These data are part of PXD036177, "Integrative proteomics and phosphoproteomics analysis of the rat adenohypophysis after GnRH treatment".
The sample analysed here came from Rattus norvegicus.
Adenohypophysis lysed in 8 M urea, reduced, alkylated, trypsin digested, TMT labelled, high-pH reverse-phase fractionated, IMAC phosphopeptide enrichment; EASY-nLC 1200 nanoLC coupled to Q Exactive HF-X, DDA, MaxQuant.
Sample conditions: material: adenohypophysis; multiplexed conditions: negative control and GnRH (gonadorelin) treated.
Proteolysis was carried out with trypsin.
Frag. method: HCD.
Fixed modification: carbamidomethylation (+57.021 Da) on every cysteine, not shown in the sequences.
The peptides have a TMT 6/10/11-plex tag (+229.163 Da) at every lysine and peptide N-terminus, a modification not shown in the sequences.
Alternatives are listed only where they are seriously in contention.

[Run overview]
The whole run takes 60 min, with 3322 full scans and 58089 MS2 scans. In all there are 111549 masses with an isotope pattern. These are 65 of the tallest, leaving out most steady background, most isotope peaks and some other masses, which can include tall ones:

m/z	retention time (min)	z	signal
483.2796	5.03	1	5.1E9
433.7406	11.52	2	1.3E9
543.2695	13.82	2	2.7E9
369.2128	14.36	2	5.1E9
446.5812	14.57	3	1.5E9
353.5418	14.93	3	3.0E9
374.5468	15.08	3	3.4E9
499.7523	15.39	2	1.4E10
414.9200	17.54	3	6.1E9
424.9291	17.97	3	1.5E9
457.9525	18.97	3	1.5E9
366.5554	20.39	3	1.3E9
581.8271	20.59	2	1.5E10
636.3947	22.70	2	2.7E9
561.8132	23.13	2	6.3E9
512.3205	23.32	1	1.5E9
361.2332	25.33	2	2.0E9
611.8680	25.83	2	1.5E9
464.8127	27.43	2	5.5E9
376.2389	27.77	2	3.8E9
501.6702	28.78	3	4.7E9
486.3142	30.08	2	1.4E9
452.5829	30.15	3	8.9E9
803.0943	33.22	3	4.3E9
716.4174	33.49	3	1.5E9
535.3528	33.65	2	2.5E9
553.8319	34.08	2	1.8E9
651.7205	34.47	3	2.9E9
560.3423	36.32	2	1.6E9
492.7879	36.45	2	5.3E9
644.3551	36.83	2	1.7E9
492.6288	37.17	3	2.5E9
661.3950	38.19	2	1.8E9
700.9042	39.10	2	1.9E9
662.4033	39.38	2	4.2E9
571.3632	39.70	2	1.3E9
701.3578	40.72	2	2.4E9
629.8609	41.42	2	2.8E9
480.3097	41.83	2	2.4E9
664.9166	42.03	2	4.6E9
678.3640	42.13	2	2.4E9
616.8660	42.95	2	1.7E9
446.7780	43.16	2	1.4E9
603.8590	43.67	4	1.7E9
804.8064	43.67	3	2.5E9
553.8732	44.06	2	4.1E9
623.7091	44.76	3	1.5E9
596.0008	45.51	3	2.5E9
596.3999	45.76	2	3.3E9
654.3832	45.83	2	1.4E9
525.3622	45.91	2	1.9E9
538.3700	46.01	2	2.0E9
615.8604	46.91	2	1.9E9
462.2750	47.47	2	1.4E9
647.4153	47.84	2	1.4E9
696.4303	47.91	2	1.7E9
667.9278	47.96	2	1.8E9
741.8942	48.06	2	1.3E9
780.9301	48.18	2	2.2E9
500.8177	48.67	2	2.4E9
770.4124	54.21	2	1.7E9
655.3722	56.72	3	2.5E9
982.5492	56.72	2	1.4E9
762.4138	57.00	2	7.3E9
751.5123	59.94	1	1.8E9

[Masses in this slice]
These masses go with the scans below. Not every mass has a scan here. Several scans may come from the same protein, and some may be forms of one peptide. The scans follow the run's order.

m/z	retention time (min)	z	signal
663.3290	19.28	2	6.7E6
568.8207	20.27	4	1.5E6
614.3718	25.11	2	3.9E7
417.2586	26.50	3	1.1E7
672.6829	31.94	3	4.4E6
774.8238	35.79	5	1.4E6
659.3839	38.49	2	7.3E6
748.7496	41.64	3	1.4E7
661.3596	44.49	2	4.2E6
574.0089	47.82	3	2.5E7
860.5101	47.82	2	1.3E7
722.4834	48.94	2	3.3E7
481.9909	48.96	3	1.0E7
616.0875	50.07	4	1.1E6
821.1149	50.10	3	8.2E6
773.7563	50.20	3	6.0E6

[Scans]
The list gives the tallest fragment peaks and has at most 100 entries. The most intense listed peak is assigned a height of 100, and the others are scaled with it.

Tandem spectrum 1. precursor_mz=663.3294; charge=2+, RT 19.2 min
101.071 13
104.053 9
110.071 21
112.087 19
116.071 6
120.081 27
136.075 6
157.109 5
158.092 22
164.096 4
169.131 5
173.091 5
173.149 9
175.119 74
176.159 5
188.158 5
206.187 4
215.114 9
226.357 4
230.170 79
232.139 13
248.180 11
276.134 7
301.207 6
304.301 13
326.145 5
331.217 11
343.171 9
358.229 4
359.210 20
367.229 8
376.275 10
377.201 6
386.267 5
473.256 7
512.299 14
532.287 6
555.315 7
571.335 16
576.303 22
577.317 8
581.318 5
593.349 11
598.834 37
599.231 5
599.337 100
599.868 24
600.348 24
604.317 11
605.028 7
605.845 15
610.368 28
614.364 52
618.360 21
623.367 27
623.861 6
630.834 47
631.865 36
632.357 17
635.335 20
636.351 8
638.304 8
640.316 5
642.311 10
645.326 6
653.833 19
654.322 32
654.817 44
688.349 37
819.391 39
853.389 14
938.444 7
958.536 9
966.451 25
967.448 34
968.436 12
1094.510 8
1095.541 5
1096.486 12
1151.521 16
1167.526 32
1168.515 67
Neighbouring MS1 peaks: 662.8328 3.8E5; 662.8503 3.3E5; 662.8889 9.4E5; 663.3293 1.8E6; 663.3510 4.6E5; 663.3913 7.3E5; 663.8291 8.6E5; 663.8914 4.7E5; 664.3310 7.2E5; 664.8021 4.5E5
Top hit: ENSQMFQGR
Confidence: confident
Protein: Carboxypeptidase D (Cpd, Q9JHW1)
Fragment matches: 175.119: y1 | 232.139: y2 | 638.304: y5 | 853.389: y7 | 967.448: y8 | 359.210: b1 | 473.256: b2 | 688.349: b4 | 819.391: b5 | 966.451: b6 | 1094.510: b7 | 1151.521: b8 | 157.109: y1-H2O | 158.092: y1-NH3 | 215.114: y2-NH3 | 343.171: y3-NH3 | 331.217: a1 | 532.287: a3 | 654.322: precursor-H2O²⁺ | 654.817: precursor-NH3²⁺ | 101.071: Imm-Q | 104.053: Imm-M | 112.087: Imm-R-NH3 | 120.081: Imm-F | 230.170: tag ion

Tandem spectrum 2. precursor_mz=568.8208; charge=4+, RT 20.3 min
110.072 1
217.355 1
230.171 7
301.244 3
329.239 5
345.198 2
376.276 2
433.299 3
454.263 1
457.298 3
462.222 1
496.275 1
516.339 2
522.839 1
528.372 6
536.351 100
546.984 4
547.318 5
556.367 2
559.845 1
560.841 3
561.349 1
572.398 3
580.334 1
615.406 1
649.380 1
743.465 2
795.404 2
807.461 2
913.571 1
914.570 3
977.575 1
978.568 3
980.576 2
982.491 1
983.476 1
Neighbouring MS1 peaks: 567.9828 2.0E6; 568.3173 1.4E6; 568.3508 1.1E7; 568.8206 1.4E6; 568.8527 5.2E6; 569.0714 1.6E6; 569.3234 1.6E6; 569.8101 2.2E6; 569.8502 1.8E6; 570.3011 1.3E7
Top hit: SHLSGNPQNQGHTLPVK
Confidence: possible
Protein: Mitochondrial ribonuclease P catalytic subunit (Prorp, B5DF07), if the peptide is right
Fragment matches: 376.276: y1 | 572.398: y3 | 454.263: b2 | 110.072: Imm-H | 230.171: tag ion

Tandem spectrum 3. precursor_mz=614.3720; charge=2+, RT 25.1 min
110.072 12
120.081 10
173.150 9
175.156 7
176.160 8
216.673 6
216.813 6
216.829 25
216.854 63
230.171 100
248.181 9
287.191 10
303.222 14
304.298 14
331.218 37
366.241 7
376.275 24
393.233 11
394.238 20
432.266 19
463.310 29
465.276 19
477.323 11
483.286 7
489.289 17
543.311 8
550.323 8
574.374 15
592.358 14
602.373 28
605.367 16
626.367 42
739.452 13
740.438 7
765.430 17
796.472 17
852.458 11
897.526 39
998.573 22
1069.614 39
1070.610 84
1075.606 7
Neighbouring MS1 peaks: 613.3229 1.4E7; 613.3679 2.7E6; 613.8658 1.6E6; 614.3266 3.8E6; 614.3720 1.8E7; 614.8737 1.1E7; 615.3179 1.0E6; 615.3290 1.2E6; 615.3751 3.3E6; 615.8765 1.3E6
Top hit: TTGIYSK
Confidence: confident
Protein: Carboxypeptidase D (Cpd, Q9JHW1)
Fragment matches: 376.275: y1 | 463.310: y2 | 626.367: y3 | 739.452: y4 | 796.472: y5 | 897.526: y6 | 331.218: b1 | 432.266: b2 | 489.289: b3 | 602.373: b4 | 765.430: b5 | 852.458: b6 | 303.222: a1 | 574.374: a4 | 605.367: precursor-H2O²⁺ | 230.171: tag ion

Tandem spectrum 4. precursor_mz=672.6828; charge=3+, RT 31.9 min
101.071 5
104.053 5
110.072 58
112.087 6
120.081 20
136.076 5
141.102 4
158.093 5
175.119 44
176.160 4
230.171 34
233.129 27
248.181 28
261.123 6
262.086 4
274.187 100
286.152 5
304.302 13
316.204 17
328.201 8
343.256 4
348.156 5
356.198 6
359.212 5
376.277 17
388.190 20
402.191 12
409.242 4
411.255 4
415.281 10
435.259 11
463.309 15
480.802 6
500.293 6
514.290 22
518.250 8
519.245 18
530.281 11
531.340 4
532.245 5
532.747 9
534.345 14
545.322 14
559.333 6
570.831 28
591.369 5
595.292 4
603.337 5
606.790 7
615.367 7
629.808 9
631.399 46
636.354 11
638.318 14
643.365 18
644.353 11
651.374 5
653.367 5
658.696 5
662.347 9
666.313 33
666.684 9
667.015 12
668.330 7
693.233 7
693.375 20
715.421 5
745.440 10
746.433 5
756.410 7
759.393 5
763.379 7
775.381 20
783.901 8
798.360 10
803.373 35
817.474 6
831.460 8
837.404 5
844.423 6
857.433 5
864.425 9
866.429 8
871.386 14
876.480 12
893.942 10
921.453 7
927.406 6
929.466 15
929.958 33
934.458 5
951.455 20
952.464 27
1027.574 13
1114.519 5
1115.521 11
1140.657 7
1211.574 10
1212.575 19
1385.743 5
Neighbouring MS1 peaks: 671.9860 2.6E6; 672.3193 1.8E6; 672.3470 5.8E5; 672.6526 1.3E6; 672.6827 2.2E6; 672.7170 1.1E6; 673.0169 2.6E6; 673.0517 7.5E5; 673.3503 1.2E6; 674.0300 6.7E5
Top hit: LKEMEESCTFQR
Confidence: confident
Protein: Poly (ADP-ribose) polymerase family, member 9 (Parp9, A0A8I6AD67)
Fragment matches: 175.119: y1 | 798.360: y6 | 927.406: y7 | 837.404: y11²⁺ | 343.256: b1 | 415.281: b3²⁺ | 480.802: b4²⁺ | 545.322: b5²⁺ | 653.367: b7²⁺ | 783.901: b9²⁺ | 857.433: b10²⁺ | 921.453: b11²⁺ | 158.093: y1-NH3 | 286.152: y2-NH3 | 644.353: b7-H2O²⁺ | 775.381: b9-NH3²⁺ | 666.684: precursor-H2O³⁺ | 667.015: precursor-NH3³⁺ | 101.071: Imm-Q | 104.053: Imm-M | 112.087: Imm-R-NH3 | 120.081: Imm-F | 230.171: tag ion
Probably co-isolated: ECFHPYSTCITDVR/3 at m/z 671.99, with 274.187: y2 | 519.245: b2 | 666.313: b3 | 763.379: y6 | 803.373: b4 | 864.425: y7 | 951.455: y8 | 1114.519: y9 | 1211.574: y10

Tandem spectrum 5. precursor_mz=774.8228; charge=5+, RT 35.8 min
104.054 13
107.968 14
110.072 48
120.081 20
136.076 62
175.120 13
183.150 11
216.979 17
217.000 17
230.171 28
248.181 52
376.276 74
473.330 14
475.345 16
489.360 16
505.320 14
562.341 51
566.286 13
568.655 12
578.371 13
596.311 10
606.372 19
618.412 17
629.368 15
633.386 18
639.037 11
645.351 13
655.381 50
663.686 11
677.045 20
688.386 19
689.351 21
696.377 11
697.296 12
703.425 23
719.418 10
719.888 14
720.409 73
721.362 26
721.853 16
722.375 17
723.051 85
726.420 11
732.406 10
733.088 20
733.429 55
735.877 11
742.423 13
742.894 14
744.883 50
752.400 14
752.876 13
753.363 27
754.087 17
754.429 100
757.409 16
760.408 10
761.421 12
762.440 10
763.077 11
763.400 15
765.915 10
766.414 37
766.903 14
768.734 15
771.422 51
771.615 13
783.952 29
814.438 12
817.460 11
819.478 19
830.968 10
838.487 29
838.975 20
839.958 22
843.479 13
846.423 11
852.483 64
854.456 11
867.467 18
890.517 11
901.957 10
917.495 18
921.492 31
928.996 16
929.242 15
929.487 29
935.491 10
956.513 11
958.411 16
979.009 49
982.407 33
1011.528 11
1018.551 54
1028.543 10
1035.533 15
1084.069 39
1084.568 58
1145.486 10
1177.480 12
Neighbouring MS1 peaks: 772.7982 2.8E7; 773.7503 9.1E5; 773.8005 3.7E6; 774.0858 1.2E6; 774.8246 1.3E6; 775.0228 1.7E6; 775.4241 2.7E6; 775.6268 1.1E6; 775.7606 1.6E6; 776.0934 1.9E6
Top hit: no peptide assigned

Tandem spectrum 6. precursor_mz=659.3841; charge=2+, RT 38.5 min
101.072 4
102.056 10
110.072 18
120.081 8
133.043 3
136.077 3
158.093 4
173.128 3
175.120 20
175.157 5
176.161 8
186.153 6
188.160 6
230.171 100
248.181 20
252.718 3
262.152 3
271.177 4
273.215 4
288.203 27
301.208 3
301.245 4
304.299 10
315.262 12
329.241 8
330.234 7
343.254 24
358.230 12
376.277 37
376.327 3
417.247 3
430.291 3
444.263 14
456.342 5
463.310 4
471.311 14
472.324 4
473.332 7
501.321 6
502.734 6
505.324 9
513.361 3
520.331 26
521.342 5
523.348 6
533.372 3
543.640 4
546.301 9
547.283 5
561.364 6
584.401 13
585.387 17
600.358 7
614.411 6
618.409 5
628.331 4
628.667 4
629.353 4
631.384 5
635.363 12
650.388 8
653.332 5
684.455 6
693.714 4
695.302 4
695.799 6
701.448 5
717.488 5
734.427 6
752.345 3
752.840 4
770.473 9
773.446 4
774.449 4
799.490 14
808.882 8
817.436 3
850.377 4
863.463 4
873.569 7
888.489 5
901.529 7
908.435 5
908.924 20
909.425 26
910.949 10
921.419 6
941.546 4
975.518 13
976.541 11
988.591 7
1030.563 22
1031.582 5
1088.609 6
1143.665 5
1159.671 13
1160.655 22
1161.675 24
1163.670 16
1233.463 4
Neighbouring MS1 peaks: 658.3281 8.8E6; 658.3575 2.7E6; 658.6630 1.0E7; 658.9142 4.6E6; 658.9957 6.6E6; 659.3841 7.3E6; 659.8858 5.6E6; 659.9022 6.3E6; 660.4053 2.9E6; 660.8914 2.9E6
Top hit: LSALGTEELR
Confidence: confident
Protein: Cilia- and flagella-associated protein 36 (Cfap36, Q4V8E4)
Fragment matches: 175.120: y1 | 288.203: y2 | 417.247: y3 | 817.436: y7 | 888.489: y8 | 975.518: y9 | 343.254: b1 | 430.291: b2 | 501.321: b3 | 614.411: b4 | 901.529: b7 | 1030.563: b8 | 1143.665: b9 | 158.093: y1-NH3 | 271.177: y2-NH3 | 315.262: a1 | 473.332: a3 | 650.388: precursor-H2O²⁺ | 102.056: Imm-E | 230.171: tag ion

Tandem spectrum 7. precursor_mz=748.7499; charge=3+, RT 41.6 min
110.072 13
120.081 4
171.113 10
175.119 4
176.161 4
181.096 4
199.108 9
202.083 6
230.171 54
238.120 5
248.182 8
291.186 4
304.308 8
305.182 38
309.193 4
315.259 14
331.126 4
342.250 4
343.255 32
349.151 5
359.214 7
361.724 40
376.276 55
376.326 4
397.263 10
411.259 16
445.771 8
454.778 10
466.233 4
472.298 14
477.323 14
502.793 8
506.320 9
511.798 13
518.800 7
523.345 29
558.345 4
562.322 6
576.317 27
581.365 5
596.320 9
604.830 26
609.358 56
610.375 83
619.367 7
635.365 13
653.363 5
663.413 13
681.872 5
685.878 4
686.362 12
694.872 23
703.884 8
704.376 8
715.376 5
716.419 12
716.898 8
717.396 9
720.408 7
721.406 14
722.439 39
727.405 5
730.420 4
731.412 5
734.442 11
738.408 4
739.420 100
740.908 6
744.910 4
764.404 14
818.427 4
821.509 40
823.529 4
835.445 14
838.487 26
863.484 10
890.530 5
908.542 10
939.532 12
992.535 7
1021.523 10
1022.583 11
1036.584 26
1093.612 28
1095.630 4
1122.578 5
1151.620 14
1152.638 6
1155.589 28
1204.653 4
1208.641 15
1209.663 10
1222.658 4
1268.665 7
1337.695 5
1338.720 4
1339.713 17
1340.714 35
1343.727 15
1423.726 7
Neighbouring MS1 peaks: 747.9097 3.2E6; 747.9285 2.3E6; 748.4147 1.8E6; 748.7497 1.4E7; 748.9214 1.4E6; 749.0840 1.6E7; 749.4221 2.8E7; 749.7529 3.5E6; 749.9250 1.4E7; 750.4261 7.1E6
Top hit: EIHLVSNEGPTVESFK
Confidence: confident
Protein: Poly (ADP-ribose) polymerase family, member 9 (Parp9, A0A8I6AD67)
Fragment matches: 376.276: y1 | 523.345: y2 | 610.375: y3 | 739.420: y4 | 838.487: y5 | 939.532: y6 | 1036.584: y7 | 518.800: y7²⁺ | 1093.612: y8 | 1222.658: y9 | 1423.726: y11 | 359.214: b1 | 472.298: b2 | 609.358: b3 | 305.182: b3²⁺ | 722.439: b4 | 361.724: b4²⁺ | 821.509: b5 | 411.259: b5²⁺ | 908.542: b6 | 454.778: b6²⁺ | 1022.583: b7 | 511.798: b7²⁺ | 1151.620: b8 | 576.317: b8²⁺ | 1208.641: b9 | 604.830: b9²⁺ | 653.363: b10²⁺ | 703.884: b11²⁺ | 506.320: y2-NH3 | 721.406: y4-H2O | 1204.653: y9-H2O | 890.530: b6-H2O | 445.771: b6-H2O²⁺ | 502.793: b7-H2O²⁺ | 596.320: b9-NH3²⁺ | 694.872: b11-H2O²⁺ | 744.910: b12-NH3²⁺ | 581.365: a3 | 171.113: int PT-CO | 181.096: int PT-H2O | 199.108: int PT | 202.083: int SN | 331.126: int SNE | 110.072: Imm-H | 120.081: Imm-F | 230.171: tag ion
Probably co-isolated: IYEEAWTK/2 at m/z 749.42, with 477.323: y2 | 635.365: b3 | 734.442: y4 | 764.404: b4 | 835.445: b5 | 863.484: y5 | 1021.523: b6 | 1155.589: y7

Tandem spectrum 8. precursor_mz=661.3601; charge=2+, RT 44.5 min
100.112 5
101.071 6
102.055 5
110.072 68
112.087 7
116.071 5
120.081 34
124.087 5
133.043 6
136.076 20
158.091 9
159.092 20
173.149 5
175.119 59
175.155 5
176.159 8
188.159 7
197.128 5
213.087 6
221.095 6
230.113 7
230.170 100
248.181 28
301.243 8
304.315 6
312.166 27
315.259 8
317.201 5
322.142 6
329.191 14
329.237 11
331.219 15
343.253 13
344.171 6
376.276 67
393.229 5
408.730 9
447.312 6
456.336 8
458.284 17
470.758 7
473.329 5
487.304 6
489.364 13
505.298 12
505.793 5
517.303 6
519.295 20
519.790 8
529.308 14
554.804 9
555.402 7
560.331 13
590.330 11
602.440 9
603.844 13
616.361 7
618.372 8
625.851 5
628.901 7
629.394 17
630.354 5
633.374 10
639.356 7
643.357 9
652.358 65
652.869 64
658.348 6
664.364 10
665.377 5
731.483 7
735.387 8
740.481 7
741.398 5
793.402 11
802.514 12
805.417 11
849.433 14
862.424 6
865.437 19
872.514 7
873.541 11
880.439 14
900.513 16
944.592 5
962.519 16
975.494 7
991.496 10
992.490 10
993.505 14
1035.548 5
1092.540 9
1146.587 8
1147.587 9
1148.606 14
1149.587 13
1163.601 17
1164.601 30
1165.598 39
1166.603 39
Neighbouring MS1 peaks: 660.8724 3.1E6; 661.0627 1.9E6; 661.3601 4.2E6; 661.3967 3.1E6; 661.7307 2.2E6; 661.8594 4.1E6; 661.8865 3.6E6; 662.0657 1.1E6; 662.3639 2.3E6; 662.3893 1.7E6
Top hit: TWFESIPGR
Confidence: confident
Protein: Mitochondrial ribonuclease P catalytic subunit (Prorp, B5DF07)
Fragment matches: 175.119: y1 | 329.191: y3 | 529.308: y5 | 658.348: y6 | 805.417: y7 | 991.496: y8 | 331.219: b1 | 517.303: b2 | 664.364: b3 | 793.402: b4 | 880.439: b5 | 993.505: b6 | 1147.587: b8 | 158.091: y1-NH3 | 312.166: y3-NH3 | 862.424: b5-H2O | 975.494: b6-H2O | 652.358: precursor-H2O²⁺ | 102.055: Imm-E | 112.087: Imm-R-NH3 | 120.081: Imm-F | 159.092: Imm-W | 230.170: tag ion
Probably co-isolated: ILVQGCHAAAELIK/3 at m/z 661.06, with 376.276: y1 | 456.336: b2 | 555.402: b3 | 602.440: y3 | 731.483: y4 | 740.481: b5 | 900.513: b6 | 944.592: y7

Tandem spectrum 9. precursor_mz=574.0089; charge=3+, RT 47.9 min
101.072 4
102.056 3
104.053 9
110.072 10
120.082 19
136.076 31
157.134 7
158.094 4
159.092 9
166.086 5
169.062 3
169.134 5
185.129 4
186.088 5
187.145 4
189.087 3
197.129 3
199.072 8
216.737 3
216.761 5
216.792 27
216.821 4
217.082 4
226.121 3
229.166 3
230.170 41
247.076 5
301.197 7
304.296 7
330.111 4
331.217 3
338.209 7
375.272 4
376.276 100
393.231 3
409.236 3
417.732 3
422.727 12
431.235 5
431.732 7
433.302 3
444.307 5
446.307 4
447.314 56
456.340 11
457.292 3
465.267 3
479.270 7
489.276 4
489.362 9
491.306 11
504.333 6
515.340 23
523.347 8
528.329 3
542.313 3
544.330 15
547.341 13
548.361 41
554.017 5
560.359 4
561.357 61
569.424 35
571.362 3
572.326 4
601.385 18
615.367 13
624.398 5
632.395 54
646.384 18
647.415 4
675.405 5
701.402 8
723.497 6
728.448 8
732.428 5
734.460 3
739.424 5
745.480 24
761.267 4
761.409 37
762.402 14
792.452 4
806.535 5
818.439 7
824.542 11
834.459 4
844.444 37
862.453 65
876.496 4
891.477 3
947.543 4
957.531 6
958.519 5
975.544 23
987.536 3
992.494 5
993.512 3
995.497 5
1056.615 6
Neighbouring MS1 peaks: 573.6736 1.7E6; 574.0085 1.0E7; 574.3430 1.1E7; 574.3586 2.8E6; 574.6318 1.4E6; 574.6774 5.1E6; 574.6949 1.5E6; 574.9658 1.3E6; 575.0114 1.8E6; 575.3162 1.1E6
Top hit: TLAMDTILANAK
Confidence: confident
Protein: Glucosamine-6-phosphate isomerase (Gnpda2, F7FL82)
Fragment matches: 376.276: y1 | 447.314: y2 | 561.357: y3 | 632.395: y4 | 745.480: y5 | 331.217: b1 | 444.307: b2 | 515.340: b3 | 646.384: b4 | 761.409: b5 | 862.453: b6 | 975.544: b7 | 544.330: y3-NH3 | 615.367: y4-NH3 | 728.448: y5-NH3 | 1056.615: y8-H2O | 844.444: b6-H2O | 957.531: b7-H2O | 834.459: a6 | 947.543: a7 | 157.134: int LA-CO | 158.094: int AN-CO | 185.129: int LA | 186.088: int AN | 189.087: int DT-CO | 199.072: int DT-H2O | 217.082: int DT | 247.076: int MD | 104.053: Imm-M | 230.170: tag ion

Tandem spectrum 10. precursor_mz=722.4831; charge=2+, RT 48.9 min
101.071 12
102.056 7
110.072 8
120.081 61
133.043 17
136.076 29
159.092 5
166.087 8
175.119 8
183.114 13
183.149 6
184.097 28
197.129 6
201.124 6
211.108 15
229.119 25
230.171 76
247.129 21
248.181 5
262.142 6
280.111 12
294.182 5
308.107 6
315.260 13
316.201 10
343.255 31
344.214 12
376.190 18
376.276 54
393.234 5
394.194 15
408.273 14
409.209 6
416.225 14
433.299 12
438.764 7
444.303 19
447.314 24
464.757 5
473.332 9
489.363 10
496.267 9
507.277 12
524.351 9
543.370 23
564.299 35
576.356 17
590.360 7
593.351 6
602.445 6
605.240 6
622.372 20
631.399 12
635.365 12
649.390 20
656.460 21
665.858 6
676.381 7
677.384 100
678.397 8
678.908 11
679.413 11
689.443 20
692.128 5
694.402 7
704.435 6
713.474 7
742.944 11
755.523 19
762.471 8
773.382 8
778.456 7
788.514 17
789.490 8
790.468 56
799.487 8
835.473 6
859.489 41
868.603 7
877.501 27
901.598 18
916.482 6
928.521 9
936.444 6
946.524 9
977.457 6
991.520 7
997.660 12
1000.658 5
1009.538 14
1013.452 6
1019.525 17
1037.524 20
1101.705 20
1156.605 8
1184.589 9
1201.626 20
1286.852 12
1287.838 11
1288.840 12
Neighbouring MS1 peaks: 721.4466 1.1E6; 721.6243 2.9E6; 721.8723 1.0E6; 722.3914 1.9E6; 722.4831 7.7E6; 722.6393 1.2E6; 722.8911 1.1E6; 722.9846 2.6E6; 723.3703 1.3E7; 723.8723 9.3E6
Top hit: LTVIVLEAK
Confidence: confident
Protein: Synaptotagmin-5 (Syt5, P47861)
Fragment matches: 376.276: y1 | 447.314: y2 | 576.356: y3 | 689.443: y4 | 788.514: y5 | 901.598: y6 | 1000.658: y7 | 1101.705: y8 | 343.255: b1 | 444.303: b2 | 543.370: b3 | 656.460: b4 | 755.523: b5 | 868.603: b6 | 997.660: b7 | 315.260: a1 | 713.474: precursor-H2O²⁺ | 102.056: Imm-E | 230.171: tag ion

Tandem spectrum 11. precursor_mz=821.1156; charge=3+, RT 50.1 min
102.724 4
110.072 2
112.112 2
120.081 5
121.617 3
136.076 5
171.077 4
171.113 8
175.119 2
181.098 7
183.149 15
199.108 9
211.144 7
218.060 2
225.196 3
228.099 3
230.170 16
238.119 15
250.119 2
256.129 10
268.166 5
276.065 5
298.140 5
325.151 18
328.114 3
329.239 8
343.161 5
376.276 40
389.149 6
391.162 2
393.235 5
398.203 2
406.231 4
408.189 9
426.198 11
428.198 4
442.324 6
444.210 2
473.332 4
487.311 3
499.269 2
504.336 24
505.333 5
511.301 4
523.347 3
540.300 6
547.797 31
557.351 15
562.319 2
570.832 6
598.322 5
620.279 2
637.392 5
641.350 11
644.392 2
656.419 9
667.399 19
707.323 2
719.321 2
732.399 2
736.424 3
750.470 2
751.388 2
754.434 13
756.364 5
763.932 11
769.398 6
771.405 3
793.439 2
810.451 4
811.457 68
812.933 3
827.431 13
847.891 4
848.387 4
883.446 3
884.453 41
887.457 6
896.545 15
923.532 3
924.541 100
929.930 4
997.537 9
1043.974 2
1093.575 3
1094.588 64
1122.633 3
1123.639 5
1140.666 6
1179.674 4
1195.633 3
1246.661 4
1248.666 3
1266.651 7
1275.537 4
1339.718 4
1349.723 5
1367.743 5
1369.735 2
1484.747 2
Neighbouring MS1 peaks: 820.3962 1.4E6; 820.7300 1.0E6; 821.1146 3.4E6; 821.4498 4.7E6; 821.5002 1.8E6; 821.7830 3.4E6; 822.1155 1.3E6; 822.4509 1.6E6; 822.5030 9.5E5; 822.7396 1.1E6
Top hit: YFTLGLPTGSTPLGCYQK
Confidence: confident
Protein: a variant or close relative of Glucosamine-6-phosphate isomerase (Gnpda2, F7FL82)
Fragment matches: 376.276: y1 | 504.336: y2 | 667.399: y3 | 827.431: y4 | 884.453: y5 | 997.537: y6 | 499.269: y6²⁺ | 1094.588: y7 | 547.797: y7²⁺ | 1195.633: y8 | 598.322: y8²⁺ | 769.398: y12²⁺ | 393.235: b1 | 540.300: b2 | 641.350: b3 | 754.434: b4 | 811.457: b5 | 924.541: b6 | 1122.633: b8 | 1179.674: b9 | 1367.743: b11 | 487.311: y2-NH3 | 736.424: b4-H2O | 793.439: b5-H2O | 1349.723: b11-H2O | 896.545: a6 | 171.113: int LG | 181.098: int PT-H2O | 183.149: int LP-CO | 199.108: int PT | 211.144: int LP | 218.060: int GC | 238.119: int PTG-H2O | 256.129: int PTG | 268.166: int GLP | 343.161: int PTGS | 428.198: int PLGC | 444.210: int PTGST | 719.321: int PLGCYQ | 120.081: Imm-F | 136.076: Imm-Y | 230.170: tag ion

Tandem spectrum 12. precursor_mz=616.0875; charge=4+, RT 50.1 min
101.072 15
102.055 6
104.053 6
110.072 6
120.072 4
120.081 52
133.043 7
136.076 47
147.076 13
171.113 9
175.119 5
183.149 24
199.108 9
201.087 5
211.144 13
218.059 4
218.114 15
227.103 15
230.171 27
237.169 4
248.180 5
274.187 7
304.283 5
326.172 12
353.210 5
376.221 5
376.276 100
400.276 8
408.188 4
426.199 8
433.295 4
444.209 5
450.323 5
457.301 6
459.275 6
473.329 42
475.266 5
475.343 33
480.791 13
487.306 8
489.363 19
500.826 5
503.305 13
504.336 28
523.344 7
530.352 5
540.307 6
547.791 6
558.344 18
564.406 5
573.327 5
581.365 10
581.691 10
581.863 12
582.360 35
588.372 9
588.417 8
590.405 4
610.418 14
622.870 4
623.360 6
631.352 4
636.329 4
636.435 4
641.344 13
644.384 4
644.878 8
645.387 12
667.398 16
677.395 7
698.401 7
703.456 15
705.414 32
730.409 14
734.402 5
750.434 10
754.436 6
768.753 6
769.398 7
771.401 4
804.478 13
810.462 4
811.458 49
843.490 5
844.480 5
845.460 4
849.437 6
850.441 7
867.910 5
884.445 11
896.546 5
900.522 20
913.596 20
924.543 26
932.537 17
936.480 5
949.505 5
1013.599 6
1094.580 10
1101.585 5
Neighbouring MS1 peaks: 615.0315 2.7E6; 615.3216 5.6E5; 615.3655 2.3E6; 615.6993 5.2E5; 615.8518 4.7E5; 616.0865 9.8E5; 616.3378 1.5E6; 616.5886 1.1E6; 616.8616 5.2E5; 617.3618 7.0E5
The same neutral mass as scan 11, in a different charge state and at about the same time. Shared peaks include that scan's b6, y1, y2, y3, y5, y7, y7²⁺ and y12²⁺.
Top hit: YFTLGLPTGSTPLGCYQK
Confidence: confident
Protein: a variant or close relative of Glucosamine-6-phosphate isomerase (Gnpda2, F7FL82)
Fragment matches: 376.276: y1 | 504.336: y2 | 667.398: y3 | 884.445: y5 | 1094.580: y7 | 547.791: y7²⁺ | 769.398: y12²⁺ | 540.307: b2 | 641.344: b3 | 754.436: b4 | 811.458: b5 | 924.543: b6 | 487.306: y2-NH3 | 845.460: y14-H2O²⁺ | 896.546: a6 | 444.209: int PTGST | 101.072: Imm-Q | 120.081: Imm-F | 133.043: Imm-C(cam) | 136.076: Imm-Y | 230.171: tag ion

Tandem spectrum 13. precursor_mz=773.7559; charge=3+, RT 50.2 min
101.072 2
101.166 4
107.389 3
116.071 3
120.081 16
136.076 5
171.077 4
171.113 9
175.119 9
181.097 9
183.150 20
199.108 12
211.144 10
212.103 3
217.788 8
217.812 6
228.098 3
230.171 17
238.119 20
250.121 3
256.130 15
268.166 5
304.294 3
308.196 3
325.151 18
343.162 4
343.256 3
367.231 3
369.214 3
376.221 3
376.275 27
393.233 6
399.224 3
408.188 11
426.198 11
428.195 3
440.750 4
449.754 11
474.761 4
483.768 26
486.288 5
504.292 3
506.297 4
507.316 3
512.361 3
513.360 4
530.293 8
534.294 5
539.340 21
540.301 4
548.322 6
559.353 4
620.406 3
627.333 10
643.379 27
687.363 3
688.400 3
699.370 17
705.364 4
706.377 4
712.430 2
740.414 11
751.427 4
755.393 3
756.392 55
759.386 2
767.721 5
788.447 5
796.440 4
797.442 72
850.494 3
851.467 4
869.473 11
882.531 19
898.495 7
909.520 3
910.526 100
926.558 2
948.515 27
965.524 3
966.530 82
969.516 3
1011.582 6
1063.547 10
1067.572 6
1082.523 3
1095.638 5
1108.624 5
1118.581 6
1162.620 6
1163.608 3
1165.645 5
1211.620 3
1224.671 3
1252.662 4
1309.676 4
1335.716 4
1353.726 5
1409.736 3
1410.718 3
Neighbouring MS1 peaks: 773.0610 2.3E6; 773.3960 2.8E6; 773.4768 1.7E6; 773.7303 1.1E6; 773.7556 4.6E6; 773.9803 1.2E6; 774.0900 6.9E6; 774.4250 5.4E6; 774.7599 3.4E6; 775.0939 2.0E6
Top hit: YFSLGLPTGSTPLGCYK
Confidence: confident
Protein: Glucosamine-6-phosphate isomerase (Gnpda2, F7FL82)
Fragment matches: 376.275: y1 | 539.340: y2 | 699.370: y3 | 756.392: y4 | 869.473: y5 | 966.530: y6 | 483.768: y6²⁺ | 1067.572: y7 | 534.294: y7²⁺ | 1211.620: y9 | 1409.736: y11 | 705.364: y11²⁺ | 393.233: b1 | 540.301: b2 | 627.333: b3 | 740.414: b4 | 797.442: b5 | 910.526: b6 | 1108.624: b8 | 1165.645: b9 | 1252.662: b10 | 1353.726: b11 | 1335.716: b11-H2O | 882.531: a6 | 171.113: int LG | 181.097: int PT-H2O | 183.150: int LP-CO | 199.108: int PT | 211.144: int LP | 238.119: int PTG-H2O | 256.130: int PTG | 268.166: int GLP | 343.162: int PTGS | 369.214: int GLPT | 399.224: int STPL | 428.195: int PLGC | 120.081: Imm-F | 136.076: Imm-Y | 230.171: tag ion
Probably co-isolated: QQPPAVQFVPPLPEWK/3 at m/z 773.78, with 486.288: b2 | 751.427: b5 | 788.447: y4 | 850.494: b6 | 1095.638: y7

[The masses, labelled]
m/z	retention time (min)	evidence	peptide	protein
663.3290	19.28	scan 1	ENSQMFQGR	Cpd
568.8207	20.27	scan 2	SHLSGNPQNQGHTLPVK (uncertain)	Prorp, if the peptide is right
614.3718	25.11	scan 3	TTGIYSK	Cpd
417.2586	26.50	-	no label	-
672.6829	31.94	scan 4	LKEMEESCTFQR	Parp9
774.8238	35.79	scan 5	no label	-
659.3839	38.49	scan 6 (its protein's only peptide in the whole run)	LSALGTEELR	Cfap36 (rests on one peptide)
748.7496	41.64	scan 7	EIHLVSNEGPTVESFK	Parp9
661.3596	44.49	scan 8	TWFESIPGR	Prorp
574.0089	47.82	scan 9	TLAMDTILANAK	Gnpda2
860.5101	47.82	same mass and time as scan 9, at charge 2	TLAMDTILANAK	Gnpda2
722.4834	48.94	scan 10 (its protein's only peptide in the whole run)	LTVIVLEAK	Syt5 (rests on one peptide)
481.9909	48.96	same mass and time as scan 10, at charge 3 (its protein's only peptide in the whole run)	LTVIVLEAK	Syt5 (rests on one peptide)
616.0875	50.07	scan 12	YFTLGLPTGSTPLGCYQK	a variant or close relative of Gnpda2
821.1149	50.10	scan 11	YFTLGLPTGSTPLGCYQK	a variant or close relative of Gnpda2
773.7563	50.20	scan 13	YFSLGLPTGSTPLGCYK	Gnpda2

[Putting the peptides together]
- Scans 1 and 3: 2 peptides of Carboxypeptidase D (Cpd, Q9JHW1). These scans cover residues 275-281 and 710-718 of its 1378 residues.
- Scans 4 and 7: 2 peptides of Poly (ADP-ribose) polymerase family, member 9 (Parp9, A0A8I6AD67). These scans cover residues 340-355 and 705-716 of its 930 residues.
- Scans 9, 11, 12 and 13: 3 peptides of Glucosamine-6-phosphate isomerase (Gnpda2, F7FL82) or of its close relatives.